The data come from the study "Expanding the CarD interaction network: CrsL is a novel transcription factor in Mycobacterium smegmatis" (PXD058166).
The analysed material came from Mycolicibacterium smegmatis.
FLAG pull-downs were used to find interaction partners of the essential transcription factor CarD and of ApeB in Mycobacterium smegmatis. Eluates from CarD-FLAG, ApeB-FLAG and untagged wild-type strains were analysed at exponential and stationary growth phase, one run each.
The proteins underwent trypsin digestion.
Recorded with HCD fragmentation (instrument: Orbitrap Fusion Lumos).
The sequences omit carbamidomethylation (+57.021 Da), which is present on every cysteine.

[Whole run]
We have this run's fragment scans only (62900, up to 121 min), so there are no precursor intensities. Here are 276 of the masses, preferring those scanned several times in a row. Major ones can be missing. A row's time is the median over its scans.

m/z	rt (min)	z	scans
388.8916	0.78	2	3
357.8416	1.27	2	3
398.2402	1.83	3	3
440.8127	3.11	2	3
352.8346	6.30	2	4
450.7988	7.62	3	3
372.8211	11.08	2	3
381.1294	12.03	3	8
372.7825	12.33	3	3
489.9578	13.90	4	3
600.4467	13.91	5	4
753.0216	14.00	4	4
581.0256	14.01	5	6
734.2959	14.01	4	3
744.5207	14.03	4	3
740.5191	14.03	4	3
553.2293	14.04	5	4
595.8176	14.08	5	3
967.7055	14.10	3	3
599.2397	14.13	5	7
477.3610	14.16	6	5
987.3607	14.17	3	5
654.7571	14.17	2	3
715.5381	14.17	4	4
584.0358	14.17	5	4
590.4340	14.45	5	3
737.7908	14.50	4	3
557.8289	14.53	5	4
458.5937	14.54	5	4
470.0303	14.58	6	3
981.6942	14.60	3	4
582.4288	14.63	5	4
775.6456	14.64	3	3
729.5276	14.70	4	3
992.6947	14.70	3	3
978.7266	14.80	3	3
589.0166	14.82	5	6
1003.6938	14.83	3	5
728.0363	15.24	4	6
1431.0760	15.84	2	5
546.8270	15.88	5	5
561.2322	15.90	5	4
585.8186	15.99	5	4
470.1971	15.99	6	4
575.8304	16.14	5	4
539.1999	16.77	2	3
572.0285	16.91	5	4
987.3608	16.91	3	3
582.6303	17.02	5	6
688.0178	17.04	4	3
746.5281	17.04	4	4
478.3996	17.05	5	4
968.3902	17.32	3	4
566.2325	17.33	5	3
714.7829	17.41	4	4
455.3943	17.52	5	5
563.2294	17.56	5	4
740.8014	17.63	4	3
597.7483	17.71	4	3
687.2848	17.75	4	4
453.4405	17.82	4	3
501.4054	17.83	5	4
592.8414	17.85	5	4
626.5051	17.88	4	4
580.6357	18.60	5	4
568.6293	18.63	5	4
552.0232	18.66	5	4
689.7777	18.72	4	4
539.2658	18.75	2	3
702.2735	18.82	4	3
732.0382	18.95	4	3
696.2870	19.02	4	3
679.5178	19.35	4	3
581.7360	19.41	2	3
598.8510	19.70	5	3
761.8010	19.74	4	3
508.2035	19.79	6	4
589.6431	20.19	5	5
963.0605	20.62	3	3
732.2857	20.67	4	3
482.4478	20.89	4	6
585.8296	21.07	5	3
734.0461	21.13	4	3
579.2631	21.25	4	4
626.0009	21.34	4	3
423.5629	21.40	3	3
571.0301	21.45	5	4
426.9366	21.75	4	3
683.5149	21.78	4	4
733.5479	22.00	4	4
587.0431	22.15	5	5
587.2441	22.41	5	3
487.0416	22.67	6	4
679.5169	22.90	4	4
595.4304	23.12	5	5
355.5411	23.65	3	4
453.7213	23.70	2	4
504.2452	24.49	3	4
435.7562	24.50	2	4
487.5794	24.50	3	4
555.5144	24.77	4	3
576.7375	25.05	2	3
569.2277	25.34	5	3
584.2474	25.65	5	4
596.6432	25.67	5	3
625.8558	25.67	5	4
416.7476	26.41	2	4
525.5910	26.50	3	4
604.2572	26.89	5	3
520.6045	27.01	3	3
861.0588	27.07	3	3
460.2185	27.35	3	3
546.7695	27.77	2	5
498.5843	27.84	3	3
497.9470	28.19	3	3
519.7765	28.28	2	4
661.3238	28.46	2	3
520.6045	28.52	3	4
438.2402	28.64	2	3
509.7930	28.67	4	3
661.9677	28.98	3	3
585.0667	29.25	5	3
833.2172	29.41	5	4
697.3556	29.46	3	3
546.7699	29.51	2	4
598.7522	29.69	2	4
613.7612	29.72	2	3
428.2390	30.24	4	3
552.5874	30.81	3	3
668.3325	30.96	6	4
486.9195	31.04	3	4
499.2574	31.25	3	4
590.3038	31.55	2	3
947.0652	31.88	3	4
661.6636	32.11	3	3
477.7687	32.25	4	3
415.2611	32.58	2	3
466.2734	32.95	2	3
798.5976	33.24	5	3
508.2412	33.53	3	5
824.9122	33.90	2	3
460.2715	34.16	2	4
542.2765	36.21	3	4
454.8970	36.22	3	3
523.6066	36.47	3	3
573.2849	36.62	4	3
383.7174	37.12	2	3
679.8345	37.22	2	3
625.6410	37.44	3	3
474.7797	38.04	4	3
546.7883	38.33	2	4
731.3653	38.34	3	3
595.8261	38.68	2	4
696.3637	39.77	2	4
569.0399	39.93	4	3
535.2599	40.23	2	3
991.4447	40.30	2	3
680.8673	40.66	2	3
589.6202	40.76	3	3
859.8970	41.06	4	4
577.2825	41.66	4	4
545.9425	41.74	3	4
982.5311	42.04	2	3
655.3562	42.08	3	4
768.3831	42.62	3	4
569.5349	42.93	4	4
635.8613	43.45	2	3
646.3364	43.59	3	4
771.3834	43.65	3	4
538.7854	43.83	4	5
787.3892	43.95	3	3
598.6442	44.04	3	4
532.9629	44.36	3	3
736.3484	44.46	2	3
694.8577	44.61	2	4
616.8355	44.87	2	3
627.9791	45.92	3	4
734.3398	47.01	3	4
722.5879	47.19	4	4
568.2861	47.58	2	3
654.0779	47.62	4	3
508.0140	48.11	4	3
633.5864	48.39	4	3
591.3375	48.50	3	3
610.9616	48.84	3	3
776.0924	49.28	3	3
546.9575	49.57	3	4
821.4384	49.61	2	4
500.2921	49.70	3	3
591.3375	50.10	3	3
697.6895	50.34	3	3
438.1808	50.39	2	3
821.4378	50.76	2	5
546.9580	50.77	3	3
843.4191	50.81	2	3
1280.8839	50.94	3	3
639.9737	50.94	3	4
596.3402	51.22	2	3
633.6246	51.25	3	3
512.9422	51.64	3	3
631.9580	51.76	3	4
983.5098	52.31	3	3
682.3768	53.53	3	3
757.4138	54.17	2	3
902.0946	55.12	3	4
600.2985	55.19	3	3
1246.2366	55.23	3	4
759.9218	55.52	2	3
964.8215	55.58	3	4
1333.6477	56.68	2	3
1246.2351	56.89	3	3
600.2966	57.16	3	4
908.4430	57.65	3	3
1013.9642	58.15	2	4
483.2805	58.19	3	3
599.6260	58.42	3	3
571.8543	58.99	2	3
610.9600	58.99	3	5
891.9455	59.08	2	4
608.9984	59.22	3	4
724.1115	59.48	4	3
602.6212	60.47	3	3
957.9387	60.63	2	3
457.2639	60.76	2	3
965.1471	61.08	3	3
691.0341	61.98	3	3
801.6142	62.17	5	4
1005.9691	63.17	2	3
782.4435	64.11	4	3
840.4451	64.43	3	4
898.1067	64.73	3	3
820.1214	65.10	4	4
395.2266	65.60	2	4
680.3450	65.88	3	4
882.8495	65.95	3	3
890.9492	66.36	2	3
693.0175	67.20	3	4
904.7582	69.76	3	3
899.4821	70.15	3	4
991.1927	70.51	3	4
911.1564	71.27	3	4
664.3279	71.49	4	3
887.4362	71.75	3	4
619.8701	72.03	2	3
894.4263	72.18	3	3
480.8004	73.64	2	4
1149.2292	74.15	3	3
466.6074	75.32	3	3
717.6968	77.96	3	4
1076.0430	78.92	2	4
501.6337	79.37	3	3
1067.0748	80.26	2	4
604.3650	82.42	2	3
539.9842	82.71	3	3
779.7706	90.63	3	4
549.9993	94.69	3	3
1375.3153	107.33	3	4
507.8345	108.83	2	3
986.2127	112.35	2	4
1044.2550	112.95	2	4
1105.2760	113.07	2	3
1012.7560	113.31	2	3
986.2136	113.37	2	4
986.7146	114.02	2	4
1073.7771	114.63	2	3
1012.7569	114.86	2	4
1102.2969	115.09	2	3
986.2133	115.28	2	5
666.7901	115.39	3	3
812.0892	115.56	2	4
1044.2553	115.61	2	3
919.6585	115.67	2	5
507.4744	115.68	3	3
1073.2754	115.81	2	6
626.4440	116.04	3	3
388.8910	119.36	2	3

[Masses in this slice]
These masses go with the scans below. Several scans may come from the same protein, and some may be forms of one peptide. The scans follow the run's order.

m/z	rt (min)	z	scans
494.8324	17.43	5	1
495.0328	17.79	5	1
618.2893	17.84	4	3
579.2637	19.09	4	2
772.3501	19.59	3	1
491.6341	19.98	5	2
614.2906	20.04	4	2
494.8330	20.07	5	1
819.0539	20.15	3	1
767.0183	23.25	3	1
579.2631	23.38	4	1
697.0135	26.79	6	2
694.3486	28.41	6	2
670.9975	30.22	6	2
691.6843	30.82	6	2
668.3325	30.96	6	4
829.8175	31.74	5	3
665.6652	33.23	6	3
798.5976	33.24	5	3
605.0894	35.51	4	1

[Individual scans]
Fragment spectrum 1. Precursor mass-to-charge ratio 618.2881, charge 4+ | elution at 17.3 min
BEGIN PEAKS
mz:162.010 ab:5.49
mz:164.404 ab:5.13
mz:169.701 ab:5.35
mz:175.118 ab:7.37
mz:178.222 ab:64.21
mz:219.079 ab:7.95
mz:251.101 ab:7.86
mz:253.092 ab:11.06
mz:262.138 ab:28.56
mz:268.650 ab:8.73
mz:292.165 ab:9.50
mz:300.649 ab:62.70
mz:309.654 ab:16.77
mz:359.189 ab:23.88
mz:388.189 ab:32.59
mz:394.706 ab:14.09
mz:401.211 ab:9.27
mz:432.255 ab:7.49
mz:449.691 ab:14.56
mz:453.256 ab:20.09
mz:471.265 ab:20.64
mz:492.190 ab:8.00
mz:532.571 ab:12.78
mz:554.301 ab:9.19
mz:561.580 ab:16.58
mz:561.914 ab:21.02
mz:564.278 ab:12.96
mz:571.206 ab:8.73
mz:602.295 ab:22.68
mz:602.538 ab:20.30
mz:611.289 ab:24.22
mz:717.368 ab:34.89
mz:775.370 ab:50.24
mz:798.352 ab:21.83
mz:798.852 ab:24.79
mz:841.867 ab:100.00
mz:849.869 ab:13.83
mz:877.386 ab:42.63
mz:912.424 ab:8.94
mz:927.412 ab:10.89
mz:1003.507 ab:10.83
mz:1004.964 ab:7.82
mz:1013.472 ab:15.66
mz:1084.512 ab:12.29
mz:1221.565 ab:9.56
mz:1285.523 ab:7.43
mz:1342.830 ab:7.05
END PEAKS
Ions assigned: y(1) +R at 175.118; y(3) +PE at 401.211; y(4) +Y at 564.278; y(6) +PN at 775.370; y(6) 2+ at 388.189; y(7) +H at 912.424; y(8) +T at 1013.472; y(9) +A at 1084.512; y(10) +H at 1221.565; y(10) 2+ at 611.289; y(14) 2+ at 798.352; y(14) 3+ at 532.571; y(15) 2+ +S at 841.867; y(15) 3+ at 561.580; y(16) 2+ +A at 877.386; b(5) at 471.265; b(6) 2+ +M(ox) at 309.654; b(7) +V at 717.368; b(7) 2+ at 359.189; b(8) 2+ +A at 394.706; b(5)-H2O at 453.256; b(6)-CH4SO at 554.301; b(6)-H2O 2+ at 300.649; y(15) 3+ isotope at 561.914; y(14) 2+ isotope at 798.852
Suggested sequence: RVAGSM(ox)VASGDMAHATHPNYPER
Est. probability: 99%

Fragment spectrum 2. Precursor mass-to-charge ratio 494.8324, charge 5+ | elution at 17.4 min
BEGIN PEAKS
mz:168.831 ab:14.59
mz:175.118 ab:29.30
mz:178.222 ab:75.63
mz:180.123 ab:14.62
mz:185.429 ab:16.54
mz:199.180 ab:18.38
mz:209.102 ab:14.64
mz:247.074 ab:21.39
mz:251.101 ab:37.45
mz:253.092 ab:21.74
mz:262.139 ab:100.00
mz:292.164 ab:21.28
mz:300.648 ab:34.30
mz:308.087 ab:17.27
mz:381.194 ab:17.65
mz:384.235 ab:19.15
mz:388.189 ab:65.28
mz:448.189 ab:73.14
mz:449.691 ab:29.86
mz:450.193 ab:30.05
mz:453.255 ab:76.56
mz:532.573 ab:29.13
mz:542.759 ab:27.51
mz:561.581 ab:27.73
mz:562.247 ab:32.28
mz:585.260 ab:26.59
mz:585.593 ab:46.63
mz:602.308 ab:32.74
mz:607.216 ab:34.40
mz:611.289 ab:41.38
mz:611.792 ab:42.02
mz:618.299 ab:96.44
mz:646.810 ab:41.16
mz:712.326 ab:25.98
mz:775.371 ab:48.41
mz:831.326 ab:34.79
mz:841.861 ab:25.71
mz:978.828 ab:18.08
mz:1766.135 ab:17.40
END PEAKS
The same neutral mass as scan 1, in a different charge state and at about the same time. Shared peaks include that scan's y(1), y(6), y(6) 2+, y(10) 2+, y(14) 3+, y(15) 2+ and y(15) 3+.
Ions assigned: y(1) +R at 175.118; y(6) at 775.371; y(6) 2+ at 388.189; y(9) 2+ +ATH at 542.759; y(10) 2+ +H at 611.289; y(11) 2+ +A at 646.810; y(12) 2+ +M at 712.326; y(14) 3+ +GD at 532.573; y(15) 2+ +S at 841.861; y(15) 3+ at 561.581; y(16) 3+ +A at 585.260; b(4) at 384.235; b(6) +SM(ox) at 618.299; b(5)-H2O at 453.255; b(6)-H2O 2+ at 300.648; int AH at 209.102; int DM at 247.074; y(16) 3+ isotope at 585.593; y(10) 2+ isotope at 611.792
Suggested sequence: RVAGSM(ox)VASGDMAHATHPNYPER
Est. probability: 98%

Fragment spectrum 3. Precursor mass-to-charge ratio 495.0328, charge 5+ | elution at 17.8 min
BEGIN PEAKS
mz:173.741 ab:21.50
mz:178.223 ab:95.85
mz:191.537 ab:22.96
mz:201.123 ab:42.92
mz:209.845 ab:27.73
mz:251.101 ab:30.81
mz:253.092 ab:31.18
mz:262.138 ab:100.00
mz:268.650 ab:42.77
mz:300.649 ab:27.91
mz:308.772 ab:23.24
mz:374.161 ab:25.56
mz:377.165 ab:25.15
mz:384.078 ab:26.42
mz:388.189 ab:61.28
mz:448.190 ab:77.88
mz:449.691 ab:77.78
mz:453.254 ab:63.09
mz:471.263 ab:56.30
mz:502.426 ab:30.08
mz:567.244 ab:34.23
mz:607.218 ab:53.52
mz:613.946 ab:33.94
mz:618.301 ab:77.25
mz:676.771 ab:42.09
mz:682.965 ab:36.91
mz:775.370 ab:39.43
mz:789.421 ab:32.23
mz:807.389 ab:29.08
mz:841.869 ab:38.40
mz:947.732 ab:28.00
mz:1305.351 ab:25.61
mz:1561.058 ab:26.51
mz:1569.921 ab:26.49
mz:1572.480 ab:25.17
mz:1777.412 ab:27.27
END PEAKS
Ions assigned: y(6) at 775.370; y(6) 2+ at 388.189; y(15) 2+ at 841.869; b(5) at 471.263; b(6) +M(ox) at 618.301; b(5)-H2O at 453.254; b(6)-H2O 2+ at 300.649
Suggested sequence: RVAGSM(ox)VASGDMAHATHPNYPER via the M+1 peak
Est. probability: 60%

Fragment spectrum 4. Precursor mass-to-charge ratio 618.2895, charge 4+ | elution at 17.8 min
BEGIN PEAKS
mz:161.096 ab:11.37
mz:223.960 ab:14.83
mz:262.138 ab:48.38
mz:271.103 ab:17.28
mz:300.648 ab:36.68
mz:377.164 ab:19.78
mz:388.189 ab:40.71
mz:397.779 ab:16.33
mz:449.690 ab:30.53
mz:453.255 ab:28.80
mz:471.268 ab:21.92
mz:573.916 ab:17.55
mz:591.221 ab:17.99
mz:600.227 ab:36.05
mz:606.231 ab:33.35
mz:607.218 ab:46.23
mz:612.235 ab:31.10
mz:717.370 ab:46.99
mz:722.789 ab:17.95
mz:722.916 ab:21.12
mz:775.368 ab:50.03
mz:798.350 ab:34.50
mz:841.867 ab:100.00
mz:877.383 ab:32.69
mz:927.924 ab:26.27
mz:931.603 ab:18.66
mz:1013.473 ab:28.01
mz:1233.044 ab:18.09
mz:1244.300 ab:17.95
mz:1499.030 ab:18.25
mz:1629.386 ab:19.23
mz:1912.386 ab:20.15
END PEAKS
Same neutral mass as scan 2, in a different charge state and at about the same time. Shared peaks include scan 2's y(6), y(6) 2+ and y(15) 2+.
Ions assigned: y(6) at 775.368; y(6) 2+ at 388.189; y(8) +TH at 1013.473; y(14) 2+ at 798.350; y(15) 2+ +S at 841.867; y(16) 2+ +A at 877.383; b(5) at 471.268; b(7) +M(ox)V at 717.370; b(5)-H2O at 453.255; b(6)-H2O 2+ at 300.648
Suggested sequence: RVAGSM(ox)VASGDMAHATHPNYPER
Est. probability: 90%

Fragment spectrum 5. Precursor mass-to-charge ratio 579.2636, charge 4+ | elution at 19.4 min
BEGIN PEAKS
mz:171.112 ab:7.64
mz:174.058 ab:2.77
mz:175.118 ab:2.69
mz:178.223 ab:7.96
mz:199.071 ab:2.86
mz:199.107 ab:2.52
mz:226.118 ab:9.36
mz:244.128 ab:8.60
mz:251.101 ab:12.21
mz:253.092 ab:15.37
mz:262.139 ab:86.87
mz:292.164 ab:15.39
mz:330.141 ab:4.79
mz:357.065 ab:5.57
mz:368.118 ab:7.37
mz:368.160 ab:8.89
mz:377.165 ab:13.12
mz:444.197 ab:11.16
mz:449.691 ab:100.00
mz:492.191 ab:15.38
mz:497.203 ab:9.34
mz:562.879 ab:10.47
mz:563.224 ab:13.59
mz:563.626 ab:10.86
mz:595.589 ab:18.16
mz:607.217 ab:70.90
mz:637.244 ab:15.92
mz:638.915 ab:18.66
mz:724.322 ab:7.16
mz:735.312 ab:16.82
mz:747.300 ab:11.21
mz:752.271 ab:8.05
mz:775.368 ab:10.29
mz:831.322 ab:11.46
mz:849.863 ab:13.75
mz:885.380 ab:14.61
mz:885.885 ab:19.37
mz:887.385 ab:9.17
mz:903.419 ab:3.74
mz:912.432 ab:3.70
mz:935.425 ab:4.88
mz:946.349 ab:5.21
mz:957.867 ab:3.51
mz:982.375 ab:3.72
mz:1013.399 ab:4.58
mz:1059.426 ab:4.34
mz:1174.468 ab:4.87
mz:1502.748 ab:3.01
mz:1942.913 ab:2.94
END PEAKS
Relative to scan 1, the neutral mass is about 156.10 Da lighter. The peaks in common include scan 1's y(1), y(6) and y(7).
Ions assigned: y(1) +R at 175.118; y(6) at 775.368; y(7) +H at 912.432; y(15) 2+ at 849.863; y(16) 2+ +A at 885.380; b(2) +VA at 171.112; y(16) 2+ isotope at 885.885
Suggested sequence: VAGSMVASGDM(ox)AHATHPNYPER
Est. probability: 90%

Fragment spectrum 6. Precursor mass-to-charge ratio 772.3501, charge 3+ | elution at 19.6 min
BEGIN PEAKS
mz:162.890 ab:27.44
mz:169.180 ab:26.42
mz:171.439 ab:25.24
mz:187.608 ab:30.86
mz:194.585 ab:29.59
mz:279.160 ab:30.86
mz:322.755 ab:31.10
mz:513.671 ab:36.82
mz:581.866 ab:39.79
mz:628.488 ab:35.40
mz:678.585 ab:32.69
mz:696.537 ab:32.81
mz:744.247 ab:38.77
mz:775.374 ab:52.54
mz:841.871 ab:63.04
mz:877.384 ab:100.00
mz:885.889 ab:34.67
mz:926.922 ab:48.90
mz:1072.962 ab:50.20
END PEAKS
Ions assigned: y(6) at 775.374; y(15) 2+ at 841.871; y(16) 2+ +A at 877.384; y(17) 2+ +V at 926.922
Suggested sequence: VAGSM(ox)VASGDMAHATHPNYPER via the M+1 peak
Est. probability: 60%

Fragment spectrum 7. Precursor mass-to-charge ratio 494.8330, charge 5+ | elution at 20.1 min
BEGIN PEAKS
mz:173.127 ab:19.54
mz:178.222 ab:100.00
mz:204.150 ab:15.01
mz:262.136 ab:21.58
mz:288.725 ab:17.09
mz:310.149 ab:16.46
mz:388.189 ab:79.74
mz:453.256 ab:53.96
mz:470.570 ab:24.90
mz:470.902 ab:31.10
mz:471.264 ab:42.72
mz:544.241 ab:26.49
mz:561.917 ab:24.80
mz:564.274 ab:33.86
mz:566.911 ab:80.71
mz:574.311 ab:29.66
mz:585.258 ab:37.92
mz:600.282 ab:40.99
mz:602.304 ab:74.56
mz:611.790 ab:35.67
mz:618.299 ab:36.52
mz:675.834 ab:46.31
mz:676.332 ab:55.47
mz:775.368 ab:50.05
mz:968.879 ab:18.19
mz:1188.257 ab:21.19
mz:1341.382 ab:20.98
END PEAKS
Ions assigned: y(4) at 564.274; y(6) +PN at 775.368; y(6) 2+ at 388.189; y(15) 3+ at 566.911; b(5) at 471.264; b(6) +M at 602.304; b(5)-H2O at 453.256; a(6) at 574.311; int HAT at 310.149
Suggested sequence: RVAGSMVASGDM(ox)AHATHPNYPER
Est. probability: 40%
Could also be: RVAGSM(ox)VASGDMAHATHPNYPER - 15%
The doubt is over which residue is modified.

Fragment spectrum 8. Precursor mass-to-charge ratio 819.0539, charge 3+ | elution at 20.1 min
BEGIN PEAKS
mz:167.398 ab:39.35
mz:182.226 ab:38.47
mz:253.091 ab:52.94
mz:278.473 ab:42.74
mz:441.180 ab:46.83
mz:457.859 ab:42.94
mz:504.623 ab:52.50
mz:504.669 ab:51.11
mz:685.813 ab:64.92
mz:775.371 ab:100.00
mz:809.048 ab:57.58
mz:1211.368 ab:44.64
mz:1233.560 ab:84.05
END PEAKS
Ions assigned: y(6) at 775.371; b(13) at 1233.560; b(14) 2+ +H at 685.813
Suggested sequence: RVAGSMVASGDMAHATHPNYPER via the M+1 peak
Est. probability: 40%

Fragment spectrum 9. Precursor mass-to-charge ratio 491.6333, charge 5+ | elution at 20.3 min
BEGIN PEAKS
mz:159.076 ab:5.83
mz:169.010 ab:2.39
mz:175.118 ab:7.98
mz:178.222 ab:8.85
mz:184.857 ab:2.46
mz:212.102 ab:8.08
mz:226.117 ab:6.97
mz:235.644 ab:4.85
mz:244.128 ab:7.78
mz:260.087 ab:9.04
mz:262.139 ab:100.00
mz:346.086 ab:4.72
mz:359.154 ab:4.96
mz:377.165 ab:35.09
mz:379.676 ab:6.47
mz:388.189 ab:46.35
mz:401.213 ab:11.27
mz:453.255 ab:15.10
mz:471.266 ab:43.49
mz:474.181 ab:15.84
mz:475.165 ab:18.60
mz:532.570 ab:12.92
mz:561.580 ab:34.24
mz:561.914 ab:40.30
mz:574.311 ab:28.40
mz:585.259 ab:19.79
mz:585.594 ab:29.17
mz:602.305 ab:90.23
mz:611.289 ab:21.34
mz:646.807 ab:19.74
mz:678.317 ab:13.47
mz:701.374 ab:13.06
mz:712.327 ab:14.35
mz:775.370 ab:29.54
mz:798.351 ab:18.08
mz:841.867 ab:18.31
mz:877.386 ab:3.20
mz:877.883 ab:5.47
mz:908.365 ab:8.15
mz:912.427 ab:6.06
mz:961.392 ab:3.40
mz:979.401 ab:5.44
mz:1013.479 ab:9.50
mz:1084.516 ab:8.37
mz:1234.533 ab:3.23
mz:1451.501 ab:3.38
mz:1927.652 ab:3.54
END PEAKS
Against scan 1, the neutral mass is about 15.99 Da lighter. Recurring here: scan 1's y(8), y(9), y(10) 2+, y(14) 2+, y(14) 3+, y(15) 2+, y(15) 3+ and y(16) 2+. Moved by the same mass: that scan's b(7) to 701.374.
Ions assigned: y(1) +R at 175.118; y(3) +PE at 401.213; y(5) +NY at 678.317; y(6) +P at 775.370; y(6) 2+ at 388.189; y(7) +H at 912.427; y(8) +T at 1013.479; y(9) +A at 1084.516; y(10) 2+ +H at 611.289; y(11) 2+ +A at 646.807; y(12) 2+ +M at 712.327; y(14) 2+ +GD at 798.351; y(14) 3+ at 532.570; y(15) 2+ +S at 841.867; y(15) 3+ at 561.580; y(16) 2+ +A at 877.386; y(16) 3+ at 585.259; b(5) at 471.266; b(6) +M at 602.305; b(7) +V at 701.374; y(6)-NH3 2+ at 379.676; b(5)-H2O at 453.255; a(6) at 574.311; int AS at 159.076; int PN at 212.102; int SGD at 260.087; y(15) 3+ isotope at 561.914; y(16) 3+ isotope at 585.594; y(16) 2+ isotope at 877.883
Suggested sequence: RVAGSMVASGDMAHATHPNYPER
Est. probability: 99%

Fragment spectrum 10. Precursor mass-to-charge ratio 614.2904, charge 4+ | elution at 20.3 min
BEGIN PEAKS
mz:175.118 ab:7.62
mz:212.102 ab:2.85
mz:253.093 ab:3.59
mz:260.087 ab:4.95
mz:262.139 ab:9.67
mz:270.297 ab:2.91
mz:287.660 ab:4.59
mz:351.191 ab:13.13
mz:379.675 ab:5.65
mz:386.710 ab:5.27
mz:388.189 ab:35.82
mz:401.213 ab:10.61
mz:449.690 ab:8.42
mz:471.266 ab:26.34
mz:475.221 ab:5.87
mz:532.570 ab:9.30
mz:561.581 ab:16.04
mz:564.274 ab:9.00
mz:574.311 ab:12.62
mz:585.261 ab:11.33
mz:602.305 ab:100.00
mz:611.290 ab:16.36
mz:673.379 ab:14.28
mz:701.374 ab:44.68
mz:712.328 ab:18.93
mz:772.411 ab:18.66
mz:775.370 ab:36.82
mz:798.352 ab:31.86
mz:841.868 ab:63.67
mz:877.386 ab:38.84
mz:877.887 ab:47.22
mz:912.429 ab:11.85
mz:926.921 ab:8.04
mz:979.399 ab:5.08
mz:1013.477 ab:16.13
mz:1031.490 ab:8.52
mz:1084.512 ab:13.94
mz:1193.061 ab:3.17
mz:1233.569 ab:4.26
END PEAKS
The same neutral mass as scan 9, in a different charge state and at about the same time. The peaks in common include scan 9's y(10) 2+, y(12) 2+, y(14) 2+, y(14) 3+, y(15) 2+, y(15) 3+, y(16) 2+ and y(16) 3+.
Ions assigned: y(1) +R at 175.118; y(3) +PE at 401.213; y(4) +Y at 564.274; y(6) +PN at 775.370; y(6) 2+ at 388.189; y(7) +H at 912.429; y(8) +T at 1013.477; y(9) +A at 1084.512; y(10) 2+ +H at 611.290; y(12) 2+ +MA at 712.328; y(12) 3+ at 475.221; y(14) 2+ +GD at 798.352; y(14) 3+ at 532.570; y(15) 2+ +S at 841.868; y(15) 3+ at 561.581; y(16) 2+ +A at 877.386; y(16) 3+ at 585.261; y(17) 2+ +V at 926.921; b(5) at 471.266; b(6) +M at 602.305; b(7) +V at 701.374; b(7) 2+ at 351.191; b(8) +A at 772.411; b(8) 2+ at 386.710; b(11) +SGD at 1031.490; b(13) +MA at 1233.569; y(6)-NH3 2+ at 379.675; a(6) at 574.311; a(7) at 673.379; int PN at 212.102; int SGD at 260.087; y(16) 2+ isotope at 877.887
Suggested sequence: RVAGSMVASGDMAHATHPNYPER
Est. probability: 99%

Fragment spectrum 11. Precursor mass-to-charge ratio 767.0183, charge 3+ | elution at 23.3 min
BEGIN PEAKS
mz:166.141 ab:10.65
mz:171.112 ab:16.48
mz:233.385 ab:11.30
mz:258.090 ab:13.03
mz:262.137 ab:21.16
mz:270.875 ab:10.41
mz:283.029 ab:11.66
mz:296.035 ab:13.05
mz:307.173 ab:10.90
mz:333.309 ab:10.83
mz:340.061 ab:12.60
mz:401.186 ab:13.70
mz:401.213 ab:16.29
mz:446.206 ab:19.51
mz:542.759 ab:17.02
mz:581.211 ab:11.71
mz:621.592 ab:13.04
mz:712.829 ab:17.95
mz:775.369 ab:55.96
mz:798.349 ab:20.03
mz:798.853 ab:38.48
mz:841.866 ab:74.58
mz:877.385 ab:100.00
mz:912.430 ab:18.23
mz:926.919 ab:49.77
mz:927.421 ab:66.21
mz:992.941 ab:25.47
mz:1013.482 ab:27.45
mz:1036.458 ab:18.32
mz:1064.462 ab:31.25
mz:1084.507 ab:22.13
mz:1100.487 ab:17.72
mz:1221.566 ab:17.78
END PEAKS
Ions assigned: y(3) +PER at 401.213; y(6) +PNY at 775.369; y(7) +H at 912.430; y(8) +T at 1013.482; y(9) +A at 1084.507; y(9) 2+ at 542.759; y(10) +H at 1221.566; y(14) 2+ at 798.349; y(15) 2+ +S at 841.866; y(16) 2+ +A at 877.385; y(17) 2+ +V at 926.919; y(20) 2+ +GSM at 1064.462; b(2) +VA at 171.112; b(5) +GSM at 446.206; y(14) 2+ isotope at 798.853; y(17) 2+ isotope at 927.421
Suggested sequence: VAGSMVASGDMAHATHPNYPER via the M+1 peak
Est. probability: 99%

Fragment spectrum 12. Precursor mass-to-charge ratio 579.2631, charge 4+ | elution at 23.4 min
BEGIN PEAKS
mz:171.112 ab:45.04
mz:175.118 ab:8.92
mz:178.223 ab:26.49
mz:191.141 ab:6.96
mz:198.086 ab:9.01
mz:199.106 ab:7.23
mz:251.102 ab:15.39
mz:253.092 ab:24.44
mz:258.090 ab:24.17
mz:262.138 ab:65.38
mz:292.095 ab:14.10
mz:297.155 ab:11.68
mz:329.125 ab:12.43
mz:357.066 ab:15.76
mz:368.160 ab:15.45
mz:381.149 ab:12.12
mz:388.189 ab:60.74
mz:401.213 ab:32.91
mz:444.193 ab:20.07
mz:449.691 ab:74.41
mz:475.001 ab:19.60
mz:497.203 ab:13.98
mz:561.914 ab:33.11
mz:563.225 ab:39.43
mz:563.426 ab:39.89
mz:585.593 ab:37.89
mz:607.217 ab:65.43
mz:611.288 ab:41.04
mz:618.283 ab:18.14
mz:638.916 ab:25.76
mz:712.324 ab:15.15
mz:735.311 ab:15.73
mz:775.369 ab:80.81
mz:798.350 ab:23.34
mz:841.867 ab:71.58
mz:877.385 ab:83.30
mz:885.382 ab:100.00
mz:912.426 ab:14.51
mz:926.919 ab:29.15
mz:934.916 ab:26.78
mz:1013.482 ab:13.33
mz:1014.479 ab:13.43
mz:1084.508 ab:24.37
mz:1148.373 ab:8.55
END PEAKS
The same precursor as scan 5, but 4 min later. A modification may sit on another residue here, which would move the fragments between the two sites. Shared peaks include scan 5's b(2), y(1), y(6) and y(7).
Ions assigned: y(1) +R at 175.118; y(3) +PE at 401.213; y(6) +PNY at 775.369; y(6) 2+ at 388.189; y(7) +H at 912.426; y(8) +T at 1013.482; y(9) +A at 1084.508; y(10) 2+ +H at 611.288; y(12) 2+ +MA at 712.324; y(14) 2+ +GD at 798.350; y(15) 2+ +S at 841.867; y(16) 2+ +A at 877.385; y(17) 2+ +V at 926.919; y(17) 3+ at 618.283; b(2) +VA at 171.112; b(4)-H2O at 297.155; b(5)-H2O at 444.193; int GSM(ox) at 292.095; y(8) isotope at 1014.479
Suggested sequence: VAGSM(ox)VASGDMAHATHPNYPER
Est. probability: 99%

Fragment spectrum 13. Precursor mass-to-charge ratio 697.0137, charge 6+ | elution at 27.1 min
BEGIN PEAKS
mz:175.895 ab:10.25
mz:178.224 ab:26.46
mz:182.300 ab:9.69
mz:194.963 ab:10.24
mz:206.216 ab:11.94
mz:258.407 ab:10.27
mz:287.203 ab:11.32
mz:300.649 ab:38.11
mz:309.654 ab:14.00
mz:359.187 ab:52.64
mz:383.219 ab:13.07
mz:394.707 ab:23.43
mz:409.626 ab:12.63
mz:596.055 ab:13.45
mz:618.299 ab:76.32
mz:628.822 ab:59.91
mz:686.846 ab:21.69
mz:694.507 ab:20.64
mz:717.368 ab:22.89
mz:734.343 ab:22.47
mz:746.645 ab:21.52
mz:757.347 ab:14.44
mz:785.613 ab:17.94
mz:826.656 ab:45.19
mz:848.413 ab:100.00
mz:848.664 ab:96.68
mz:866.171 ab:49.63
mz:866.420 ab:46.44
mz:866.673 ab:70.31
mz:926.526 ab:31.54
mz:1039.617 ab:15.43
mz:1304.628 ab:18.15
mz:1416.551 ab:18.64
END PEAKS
Relative to scan 1, this peptide measures about 1706.92 Da heavier. Shared peaks include that scan's b(6) 2+, b(7), b(7) 2+ and b(8) 2+.
Ions assigned: y(9) at 926.526; y(10) +I at 1039.617; b(6) at 618.299; b(6) 2+ at 309.654; b(7) +V at 717.368; b(7) 2+ at 359.187; b(8) 2+ +A at 394.707; b(6)-H2O 2+ at 300.649
Suggested sequence: RVAGSM(ox)VASGDM(ox)AHATHPNYPERHEPGHLIEVNAGPVLK
Est. probability: 60%

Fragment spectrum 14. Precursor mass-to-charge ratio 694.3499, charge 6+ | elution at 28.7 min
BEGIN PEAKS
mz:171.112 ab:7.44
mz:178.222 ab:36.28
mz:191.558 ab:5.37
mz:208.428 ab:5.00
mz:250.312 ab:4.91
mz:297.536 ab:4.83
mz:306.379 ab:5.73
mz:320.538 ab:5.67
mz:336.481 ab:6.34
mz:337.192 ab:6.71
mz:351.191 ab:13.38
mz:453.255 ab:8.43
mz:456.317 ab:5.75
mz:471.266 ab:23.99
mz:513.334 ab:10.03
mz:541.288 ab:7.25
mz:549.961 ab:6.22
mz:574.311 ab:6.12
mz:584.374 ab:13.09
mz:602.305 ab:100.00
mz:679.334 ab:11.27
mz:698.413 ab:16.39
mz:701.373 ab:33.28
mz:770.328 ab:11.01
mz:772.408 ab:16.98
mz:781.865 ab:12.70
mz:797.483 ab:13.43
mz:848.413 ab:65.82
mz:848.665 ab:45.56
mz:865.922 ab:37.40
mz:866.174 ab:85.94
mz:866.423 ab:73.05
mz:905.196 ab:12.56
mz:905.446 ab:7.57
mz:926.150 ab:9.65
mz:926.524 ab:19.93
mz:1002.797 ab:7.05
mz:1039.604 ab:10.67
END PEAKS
Against scan 10, this peptide measures about 1706.92 Da heavier. Recurring here: that scan's b(5), b(6), b(7), b(7) 2+ and b(8).
Ions assigned: y(4) at 456.317; y(5) +G at 513.334; y(6) +A at 584.374; y(7) +N at 698.413; y(8) +V at 797.483; y(9) +E at 926.524; y(10) +I at 1039.604; b(5) at 471.266; b(6) +M at 602.305; b(7) +V at 701.373; b(7) 2+ at 351.191; b(8) +A at 772.408; b(5)-H2O at 453.255; a(6) at 574.311
Suggested sequence: RVAGSMVASGDM(ox)AHATHPNYPERHEPGHLIEVNAGPVLK
Est. probability: 90%

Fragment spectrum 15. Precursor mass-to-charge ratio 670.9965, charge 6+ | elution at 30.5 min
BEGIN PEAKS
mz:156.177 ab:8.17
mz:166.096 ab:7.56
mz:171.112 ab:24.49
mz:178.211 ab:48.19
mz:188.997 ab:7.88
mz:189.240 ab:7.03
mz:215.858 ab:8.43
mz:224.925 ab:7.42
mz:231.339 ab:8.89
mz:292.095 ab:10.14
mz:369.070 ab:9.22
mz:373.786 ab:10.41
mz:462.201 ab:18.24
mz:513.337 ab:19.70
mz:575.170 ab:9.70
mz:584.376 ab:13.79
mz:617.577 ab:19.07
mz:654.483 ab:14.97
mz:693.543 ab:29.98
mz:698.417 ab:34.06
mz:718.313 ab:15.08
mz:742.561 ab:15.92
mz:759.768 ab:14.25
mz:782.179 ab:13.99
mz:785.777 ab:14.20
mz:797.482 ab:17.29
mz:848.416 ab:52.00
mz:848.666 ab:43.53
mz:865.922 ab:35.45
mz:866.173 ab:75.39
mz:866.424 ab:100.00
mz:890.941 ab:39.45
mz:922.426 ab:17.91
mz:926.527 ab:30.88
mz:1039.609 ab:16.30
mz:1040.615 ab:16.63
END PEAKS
Relative to scan 14, the neutral mass is about 140.12 Da lighter. The peaks in common include that scan's y(5), y(6), y(7), y(8), y(9) and y(10).
Ions assigned: y(5) at 513.337; y(6) +A at 584.376; y(7) +N at 698.417; y(8) +V at 797.482; y(9) +E at 926.527; y(10) +I at 1039.609; y(37) 6+ at 654.483; b(2) +VA at 171.112; b(5) +GSM(ox) at 462.201; int GSM(ox) at 292.095; y(10) isotope at 1040.615
Suggested sequence: VAGSM(ox)VASGDM(ox)AHATHPNYPERHEPGHLIEVNAGPVLK
Est. probability: 60%

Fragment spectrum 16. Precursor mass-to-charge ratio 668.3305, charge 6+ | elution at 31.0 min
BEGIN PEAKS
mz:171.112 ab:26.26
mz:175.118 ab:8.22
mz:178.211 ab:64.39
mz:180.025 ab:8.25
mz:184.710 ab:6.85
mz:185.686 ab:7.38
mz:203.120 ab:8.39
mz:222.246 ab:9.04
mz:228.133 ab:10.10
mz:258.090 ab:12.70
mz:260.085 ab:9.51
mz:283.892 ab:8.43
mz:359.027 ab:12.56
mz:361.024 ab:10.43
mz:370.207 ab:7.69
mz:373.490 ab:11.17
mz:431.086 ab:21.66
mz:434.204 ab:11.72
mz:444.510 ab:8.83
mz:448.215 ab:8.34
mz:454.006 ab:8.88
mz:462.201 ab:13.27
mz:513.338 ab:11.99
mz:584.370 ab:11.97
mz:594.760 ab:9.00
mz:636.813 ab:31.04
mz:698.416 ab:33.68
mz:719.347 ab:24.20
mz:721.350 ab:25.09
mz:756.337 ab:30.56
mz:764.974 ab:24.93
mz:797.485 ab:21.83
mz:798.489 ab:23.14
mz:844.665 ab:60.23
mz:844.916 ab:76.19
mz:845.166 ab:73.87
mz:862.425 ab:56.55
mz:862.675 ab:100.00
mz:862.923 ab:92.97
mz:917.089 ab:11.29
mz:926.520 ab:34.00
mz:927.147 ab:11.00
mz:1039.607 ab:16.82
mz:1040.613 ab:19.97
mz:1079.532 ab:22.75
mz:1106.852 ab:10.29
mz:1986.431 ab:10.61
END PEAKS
Compared with scan 14, this peptide measures about 156.12 Da lighter. Recurring here: that scan's y(5), y(6), y(7), y(8), y(9) and y(10).
Ions assigned: y(5) at 513.338; y(6) +A at 584.370; y(7) +N at 698.416; y(8) +V at 797.485; y(9) +E at 926.520; y(10) +I at 1039.607; b(2) +VA at 171.112; b(3) +G at 228.133; b(5) +SM(ox) at 462.201; a(5) at 434.204; y(10) isotope at 1040.613
Suggested sequence: VAGSM(ox)VASGDMAHATHPNYPERHEPGHLIEVNAGPVLK
Est. probability: 85%
Could also be: VAGSMVASGDM(ox)AHATHPNYPERHEPGHLIEVNAGPVLK - 5%
The doubt is over which residue is modified.

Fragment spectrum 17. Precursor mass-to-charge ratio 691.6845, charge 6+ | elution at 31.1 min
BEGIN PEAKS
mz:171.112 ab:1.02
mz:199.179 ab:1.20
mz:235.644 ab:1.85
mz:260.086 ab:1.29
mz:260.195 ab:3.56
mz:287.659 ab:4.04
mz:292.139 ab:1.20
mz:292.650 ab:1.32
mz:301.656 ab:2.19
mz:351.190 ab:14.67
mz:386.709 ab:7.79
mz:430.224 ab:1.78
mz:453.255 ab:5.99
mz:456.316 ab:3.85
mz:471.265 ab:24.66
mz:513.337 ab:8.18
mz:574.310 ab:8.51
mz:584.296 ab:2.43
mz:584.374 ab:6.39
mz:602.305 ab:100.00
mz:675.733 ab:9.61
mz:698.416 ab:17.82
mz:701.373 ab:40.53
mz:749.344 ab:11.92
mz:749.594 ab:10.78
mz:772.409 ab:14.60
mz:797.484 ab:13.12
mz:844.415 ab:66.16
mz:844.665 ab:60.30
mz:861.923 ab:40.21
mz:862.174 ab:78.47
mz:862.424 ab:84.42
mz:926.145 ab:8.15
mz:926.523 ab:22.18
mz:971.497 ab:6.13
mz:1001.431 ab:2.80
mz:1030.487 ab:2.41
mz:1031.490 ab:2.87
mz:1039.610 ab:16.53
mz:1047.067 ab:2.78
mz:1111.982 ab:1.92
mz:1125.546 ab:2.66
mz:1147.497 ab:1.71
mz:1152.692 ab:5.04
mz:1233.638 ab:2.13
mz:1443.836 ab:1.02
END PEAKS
Compared with scan 14, this peptide measures about 15.99 Da lighter. The peaks in common include that scan's b(8), y(4), y(5), y(6), y(7), y(8), y(9) and y(10).
Ions assigned: y(2) +LK at 260.195; y(4) +PV at 456.316; y(5) +G at 513.337; y(6) +A at 584.374; y(7) +N at 698.416; y(8) +V at 797.484; y(9) +E at 926.523; y(10) +I at 1039.610; y(11) +L at 1152.692; y(14) +PGH at 1443.836; y(22) 2+ at 1233.638; y(26) 3+ at 971.497; b(5) at 471.265; b(6) +M at 602.305; b(6) 2+ at 301.656; b(7) +V at 701.373; b(7) 2+ at 351.190; b(8) +A at 772.409; b(8) 2+ at 386.709; b(9) 2+ +S at 430.224; b(11) +GD at 1031.490; b(5)-H2O at 453.255; b(6)-H2O at 584.296; b(6)-H2O 2+ at 292.650; a(6) at 574.310; int VA at 171.112; int SGD at 260.086; int PGH at 292.139
Suggested sequence: RVAGSMVASGDMAHATHPNYPERHEPGHLIEVNAGPVLK
Est. probability: 90%

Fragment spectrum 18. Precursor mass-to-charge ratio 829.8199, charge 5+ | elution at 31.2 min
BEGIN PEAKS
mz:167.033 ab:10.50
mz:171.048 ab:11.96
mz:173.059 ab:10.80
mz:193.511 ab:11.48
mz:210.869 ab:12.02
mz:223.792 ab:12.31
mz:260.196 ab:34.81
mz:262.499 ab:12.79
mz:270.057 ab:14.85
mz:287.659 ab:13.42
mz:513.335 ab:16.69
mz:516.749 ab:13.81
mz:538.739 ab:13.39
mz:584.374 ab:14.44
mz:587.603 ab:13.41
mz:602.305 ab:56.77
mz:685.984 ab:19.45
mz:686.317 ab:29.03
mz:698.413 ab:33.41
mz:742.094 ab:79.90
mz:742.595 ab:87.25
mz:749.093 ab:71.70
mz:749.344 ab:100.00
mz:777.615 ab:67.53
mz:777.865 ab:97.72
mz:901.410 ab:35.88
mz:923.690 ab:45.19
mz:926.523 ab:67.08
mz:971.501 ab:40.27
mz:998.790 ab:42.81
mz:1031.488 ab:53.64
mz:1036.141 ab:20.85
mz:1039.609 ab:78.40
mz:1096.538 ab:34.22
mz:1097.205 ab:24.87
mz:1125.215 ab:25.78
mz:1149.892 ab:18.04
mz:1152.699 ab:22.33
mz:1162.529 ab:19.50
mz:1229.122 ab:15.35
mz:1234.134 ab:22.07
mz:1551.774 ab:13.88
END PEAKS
The same neutral mass as scan 17, at another charge and at about the same time. Recurring here: that scan's y(2), y(5), y(6), y(7), y(9), y(10), y(11) and y(26) 3+.
Ions assigned: y(2) +LK at 260.196; y(5) +GPV at 513.335; y(6) +A at 584.374; y(7) +N at 698.413; y(9) +EV at 926.523; y(10) +I at 1039.609; y(11) +L at 1152.699; y(26) 3+ at 971.501; y(31) 3+ at 1125.215; b(6) at 602.305; b(11) at 1031.488; b(12) +M at 1162.529; b(25) 3+ at 901.410; b(29) 3+ at 1036.141
Suggested sequence: RVAGSMVASGDMAHATHPNYPERHEPGHLIEVNAGPVLK
Est. probability: 90%

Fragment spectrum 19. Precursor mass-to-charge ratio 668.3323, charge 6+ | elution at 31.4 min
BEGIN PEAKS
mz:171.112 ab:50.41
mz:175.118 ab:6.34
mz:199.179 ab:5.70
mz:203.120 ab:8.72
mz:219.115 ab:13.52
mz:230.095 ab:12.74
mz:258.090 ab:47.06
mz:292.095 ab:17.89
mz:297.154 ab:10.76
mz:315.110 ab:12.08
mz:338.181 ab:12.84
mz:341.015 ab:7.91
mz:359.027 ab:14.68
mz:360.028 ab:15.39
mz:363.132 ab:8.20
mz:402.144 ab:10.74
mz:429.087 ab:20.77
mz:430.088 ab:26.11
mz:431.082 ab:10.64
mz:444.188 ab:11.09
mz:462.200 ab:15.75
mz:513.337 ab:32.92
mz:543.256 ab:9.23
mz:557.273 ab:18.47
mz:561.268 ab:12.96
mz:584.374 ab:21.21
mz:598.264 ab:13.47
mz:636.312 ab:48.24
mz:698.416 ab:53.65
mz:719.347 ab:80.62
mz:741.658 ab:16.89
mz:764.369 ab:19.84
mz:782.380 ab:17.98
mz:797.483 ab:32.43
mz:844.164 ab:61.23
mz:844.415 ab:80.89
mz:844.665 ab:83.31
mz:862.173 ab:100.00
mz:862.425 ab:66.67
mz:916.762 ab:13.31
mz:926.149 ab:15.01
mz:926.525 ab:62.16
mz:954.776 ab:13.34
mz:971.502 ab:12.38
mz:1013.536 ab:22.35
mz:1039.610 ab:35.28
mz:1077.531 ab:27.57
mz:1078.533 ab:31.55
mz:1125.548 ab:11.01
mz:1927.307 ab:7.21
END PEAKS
Same precursor as scan 16 and at about the same time. Recurring here: that scan's b(2), b(5), y(5), y(6), y(7), y(8), y(9) and y(10).
Ions assigned: y(5) at 513.337; y(6) +A at 584.374; y(7) +N at 698.416; y(8) +V at 797.483; y(9) +E at 926.525; y(10) +I at 1039.610; y(26) 3+ at 971.502; b(2) +VA at 171.112; b(5) +GSM(ox) at 462.200; b(6) +V at 561.268; b(4)-H2O at 297.154; b(5)-H2O at 444.188; b(6)-H2O at 543.256; int GSM(ox) at 292.095; int AGSM(ox) at 363.132
Suggested sequence: VAGSM(ox)VASGDMAHATHPNYPERHEPGHLIEVNAGPVLK
Est. probability: 90%

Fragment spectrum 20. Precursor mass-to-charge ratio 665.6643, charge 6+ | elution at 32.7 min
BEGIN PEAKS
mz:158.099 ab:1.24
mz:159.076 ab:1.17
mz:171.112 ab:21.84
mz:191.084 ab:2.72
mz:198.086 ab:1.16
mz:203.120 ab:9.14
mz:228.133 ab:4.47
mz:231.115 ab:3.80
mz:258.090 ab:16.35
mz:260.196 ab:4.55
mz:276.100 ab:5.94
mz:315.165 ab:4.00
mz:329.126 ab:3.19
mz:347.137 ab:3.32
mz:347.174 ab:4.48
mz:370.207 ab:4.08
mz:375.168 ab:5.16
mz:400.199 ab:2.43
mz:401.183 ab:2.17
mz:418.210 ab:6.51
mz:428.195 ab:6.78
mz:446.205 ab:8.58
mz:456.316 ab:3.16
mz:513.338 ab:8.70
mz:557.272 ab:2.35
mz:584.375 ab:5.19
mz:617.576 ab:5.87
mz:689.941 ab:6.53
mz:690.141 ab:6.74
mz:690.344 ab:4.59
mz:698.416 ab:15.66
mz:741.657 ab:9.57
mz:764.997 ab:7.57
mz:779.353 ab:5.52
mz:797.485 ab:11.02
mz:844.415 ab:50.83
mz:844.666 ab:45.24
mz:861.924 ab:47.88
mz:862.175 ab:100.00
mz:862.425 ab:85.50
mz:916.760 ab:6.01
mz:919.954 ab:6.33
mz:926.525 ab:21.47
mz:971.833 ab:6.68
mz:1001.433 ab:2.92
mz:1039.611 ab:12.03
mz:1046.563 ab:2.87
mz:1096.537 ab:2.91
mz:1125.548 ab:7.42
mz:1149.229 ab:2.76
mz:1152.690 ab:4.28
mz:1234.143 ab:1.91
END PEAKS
Against scan 16, the neutral mass is about 16.00 Da lighter. Shared peaks include that scan's b(2), b(3), y(5), y(6), y(7), y(8), y(9) and y(10). Shifted by that mass: that scan's b(5) to 446.205.
Ions assigned: y(2) +LK at 260.196; y(4) +PV at 456.316; y(5) +G at 513.338; y(6) +A at 584.375; y(7) +N at 698.416; y(8) +V at 797.485; y(9) +E at 926.525; y(10) +I at 1039.611; y(11) +L at 1152.690; y(19) 2+ at 1046.563; b(2) +VA at 171.112; b(3) +G at 228.133; b(4) +S at 315.165; b(5) +M at 446.205; b(5)-H2O at 428.195; a(5) at 418.210; int GSM-H2O at 258.090; int GSM at 276.100; int AGSM at 347.137; int GSMV at 375.168
Suggested sequence: VAGSMVASGDMAHATHPNYPERHEPGHLIEVNAGPVLK
Est. probability: 90%

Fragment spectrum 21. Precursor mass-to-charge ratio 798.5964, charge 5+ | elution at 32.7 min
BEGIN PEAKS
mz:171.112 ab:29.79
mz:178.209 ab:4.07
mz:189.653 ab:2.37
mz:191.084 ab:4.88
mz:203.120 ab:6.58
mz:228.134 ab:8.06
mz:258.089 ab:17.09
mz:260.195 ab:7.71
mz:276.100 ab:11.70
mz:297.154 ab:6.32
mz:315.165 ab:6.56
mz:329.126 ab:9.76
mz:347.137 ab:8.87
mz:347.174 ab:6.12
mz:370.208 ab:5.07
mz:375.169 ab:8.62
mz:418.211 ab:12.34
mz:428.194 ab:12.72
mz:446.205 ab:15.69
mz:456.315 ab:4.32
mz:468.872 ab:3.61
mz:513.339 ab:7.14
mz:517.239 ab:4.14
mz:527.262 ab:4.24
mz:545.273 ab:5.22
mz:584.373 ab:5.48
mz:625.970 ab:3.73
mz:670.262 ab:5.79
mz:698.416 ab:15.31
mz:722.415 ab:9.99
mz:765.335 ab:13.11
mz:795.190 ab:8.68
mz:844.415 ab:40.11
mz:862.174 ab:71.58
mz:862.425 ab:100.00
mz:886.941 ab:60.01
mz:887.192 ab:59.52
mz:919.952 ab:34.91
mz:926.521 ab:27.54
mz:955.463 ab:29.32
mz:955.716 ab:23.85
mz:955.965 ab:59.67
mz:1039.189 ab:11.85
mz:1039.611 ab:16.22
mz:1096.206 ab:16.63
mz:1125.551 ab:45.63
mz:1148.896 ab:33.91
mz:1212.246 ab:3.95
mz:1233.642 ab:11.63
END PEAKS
The same neutral mass as scan 20, in a different charge state and at about the same time. The peaks in common include that scan's b(5), y(2), y(4), y(5), y(6), y(7), y(9) and y(10).
Ions assigned: y(2) +LK at 260.195; y(4) +PV at 456.315; y(5) +G at 513.339; y(6) +A at 584.373; y(7) +N at 698.416; y(9) +EV at 926.521; y(10) +I at 1039.611; y(14) 2+ at 722.415; y(22) 2+ at 1233.642; y(30) 3+ at 1096.206; y(32) 3+ +AS at 1148.896; b(2) +VA at 171.112; b(3) +G at 228.134; b(4) +S at 315.165; b(5) +M at 446.205; b(6) +V at 545.273; b(4)-H2O at 297.154; b(5)-H2O at 428.194; b(6)-H2O at 527.262; a(5) at 418.211; precursor-NH3 5+ at 795.190; int GSM-H2O at 258.089; int GSM at 276.100; int AGSM at 347.137; int GSMV at 375.169
Suggested sequence: VAGSMVASGDMAHATHPNYPERHEPGHLIEVNAGPVLK
Est. probability: 90%

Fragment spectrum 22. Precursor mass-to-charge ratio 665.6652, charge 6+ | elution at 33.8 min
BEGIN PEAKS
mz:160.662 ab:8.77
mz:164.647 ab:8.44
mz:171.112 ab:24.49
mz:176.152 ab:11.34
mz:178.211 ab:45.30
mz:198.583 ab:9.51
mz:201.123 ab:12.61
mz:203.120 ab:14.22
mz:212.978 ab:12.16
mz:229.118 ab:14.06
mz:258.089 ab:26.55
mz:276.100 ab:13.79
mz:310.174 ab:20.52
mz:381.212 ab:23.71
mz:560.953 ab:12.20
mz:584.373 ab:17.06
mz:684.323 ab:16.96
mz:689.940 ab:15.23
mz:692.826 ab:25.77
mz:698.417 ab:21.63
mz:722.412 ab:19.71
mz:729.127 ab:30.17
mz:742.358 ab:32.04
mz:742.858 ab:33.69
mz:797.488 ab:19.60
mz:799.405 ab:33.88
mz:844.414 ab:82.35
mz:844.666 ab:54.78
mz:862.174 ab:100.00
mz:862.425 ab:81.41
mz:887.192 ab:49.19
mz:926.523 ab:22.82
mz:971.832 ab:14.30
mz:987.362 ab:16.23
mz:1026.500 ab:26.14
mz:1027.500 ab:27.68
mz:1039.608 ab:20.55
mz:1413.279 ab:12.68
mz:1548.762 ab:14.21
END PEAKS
Same neutral mass as scan 21, in a different charge state. Recurring here: scan 21's b(2), y(6), y(7), y(9), y(10) and y(14) 2+.
Ions assigned: y(6) at 584.373; y(7) +N at 698.417; y(8) +V at 797.488; y(9) +E at 926.523; y(10) +I at 1039.608; y(14) 2+ at 722.412; b(2) +VA at 171.112; y(28)-H2O 2+ at 1548.762; b(9)-H2O at 742.358
Suggested sequence: VAGSMVASGDMAHATHPNYPERHEPGHLIEVNAGPVLK
Est. probability: 60%

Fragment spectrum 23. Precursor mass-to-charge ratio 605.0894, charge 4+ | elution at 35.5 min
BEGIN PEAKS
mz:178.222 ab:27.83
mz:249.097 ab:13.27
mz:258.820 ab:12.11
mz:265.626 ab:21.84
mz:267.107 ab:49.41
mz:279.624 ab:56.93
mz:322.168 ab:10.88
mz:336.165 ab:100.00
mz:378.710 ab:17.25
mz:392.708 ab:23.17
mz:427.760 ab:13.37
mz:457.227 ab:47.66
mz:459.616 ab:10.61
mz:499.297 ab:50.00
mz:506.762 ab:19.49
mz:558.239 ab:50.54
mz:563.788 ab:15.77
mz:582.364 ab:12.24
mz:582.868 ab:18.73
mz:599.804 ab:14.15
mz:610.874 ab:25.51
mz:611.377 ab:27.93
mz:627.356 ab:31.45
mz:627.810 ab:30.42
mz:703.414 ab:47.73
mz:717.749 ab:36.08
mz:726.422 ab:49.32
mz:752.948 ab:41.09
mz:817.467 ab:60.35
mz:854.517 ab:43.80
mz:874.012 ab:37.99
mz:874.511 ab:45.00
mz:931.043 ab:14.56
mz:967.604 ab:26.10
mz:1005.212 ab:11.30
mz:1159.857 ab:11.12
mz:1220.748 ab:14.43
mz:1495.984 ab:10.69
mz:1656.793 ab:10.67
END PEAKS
Ions assigned: y(4) at 499.297; y(5) +Q at 627.356; y(6) +V at 726.422; y(7) +K at 854.517; y(7) 2+ at 427.760; y(8) +L at 967.604; y(10) 2+ +PV at 582.364; y(11) +G at 1220.748; y(11) 2+ at 610.874; y(13) 2+ +NA at 703.414; y(14) 2+ +V at 752.948; y(15) 2+ +E at 817.467; y(16) 2+ +I at 874.012; y(20) 3+ at 717.749; b(2) +HE at 267.107; b(5) +PGH at 558.239; b(5) 2+ at 279.624; b(6) 2+ +L at 336.165; b(7) 2+ +I at 392.708; b(8) 2+ +E at 457.227; b(9) 2+ +V at 506.762; b(10) 2+ +N at 563.788; b(12) 2+ +AG at 627.810; b(2)-H2O at 249.097; y(11) 2+ isotope at 611.377; y(16) 2+ isotope at 874.511
Suggested sequence: HEPGHLIEVNAGPVLKVQPNLR
Est. probability: 99%

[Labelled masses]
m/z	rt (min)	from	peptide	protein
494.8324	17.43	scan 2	RVAGSM(ox)VASGDMAHATHPNYPER	apeB
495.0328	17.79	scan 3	RVAGSM(ox)VASGDMAHATHPNYPER via the M+1 peak (uncertain)	apeB, if the peptide is right
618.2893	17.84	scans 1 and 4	RVAGSM(ox)VASGDMAHATHPNYPER	apeB
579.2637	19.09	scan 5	VAGSMVASGDM(ox)AHATHPNYPER	apeB
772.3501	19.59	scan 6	VAGSM(ox)VASGDMAHATHPNYPER via the M+1 peak (uncertain)	apeB, if the peptide is right
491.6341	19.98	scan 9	RVAGSMVASGDMAHATHPNYPER	apeB
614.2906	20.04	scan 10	RVAGSMVASGDMAHATHPNYPER	apeB
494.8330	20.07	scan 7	RVAGSMVASGDM(ox)AHATHPNYPER (only a guess)	apeB, if the peptide is right
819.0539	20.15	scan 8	RVAGSMVASGDMAHATHPNYPER via the M+1 peak (only a guess)	apeB, if the peptide is right
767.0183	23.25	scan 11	VAGSMVASGDMAHATHPNYPER via the M+1 peak	apeB
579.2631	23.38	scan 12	VAGSM(ox)VASGDMAHATHPNYPER	apeB
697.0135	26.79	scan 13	RVAGSM(ox)VASGDM(ox)AHATHPNYPERHEPGHLIEVNAGPVLK (uncertain)	apeB, if the peptide is right
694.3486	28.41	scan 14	RVAGSMVASGDM(ox)AHATHPNYPERHEPGHLIEVNAGPVLK	apeB
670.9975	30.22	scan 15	VAGSM(ox)VASGDM(ox)AHATHPNYPERHEPGHLIEVNAGPVLK (uncertain)	apeB, if the peptide is right
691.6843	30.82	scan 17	RVAGSMVASGDMAHATHPNYPERHEPGHLIEVNAGPVLK	apeB
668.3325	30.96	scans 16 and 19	VAGSM(ox)VASGDMAHATHPNYPERHEPGHLIEVNAGPVLK	apeB
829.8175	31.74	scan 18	RVAGSMVASGDMAHATHPNYPERHEPGHLIEVNAGPVLK	apeB
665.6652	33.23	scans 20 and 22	VAGSMVASGDMAHATHPNYPERHEPGHLIEVNAGPVLK	apeB
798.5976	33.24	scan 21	VAGSMVASGDMAHATHPNYPERHEPGHLIEVNAGPVLK	apeB
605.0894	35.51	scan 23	HEPGHLIEVNAGPVLKVQPNLR	apeB

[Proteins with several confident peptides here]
- Scans 1, 2, 4, 5, 9, 10, 11, 12, 14, 16, 17, 18, 19, 20, 21 and 23: 5 peptides of Probable M18 family aminopeptidase 2 (apeB, I7FLC6). These scans cover residues 292-336 of its 421 residues. Scans 3, 6, 7, 8, 13, 15 and 22 may belong here too.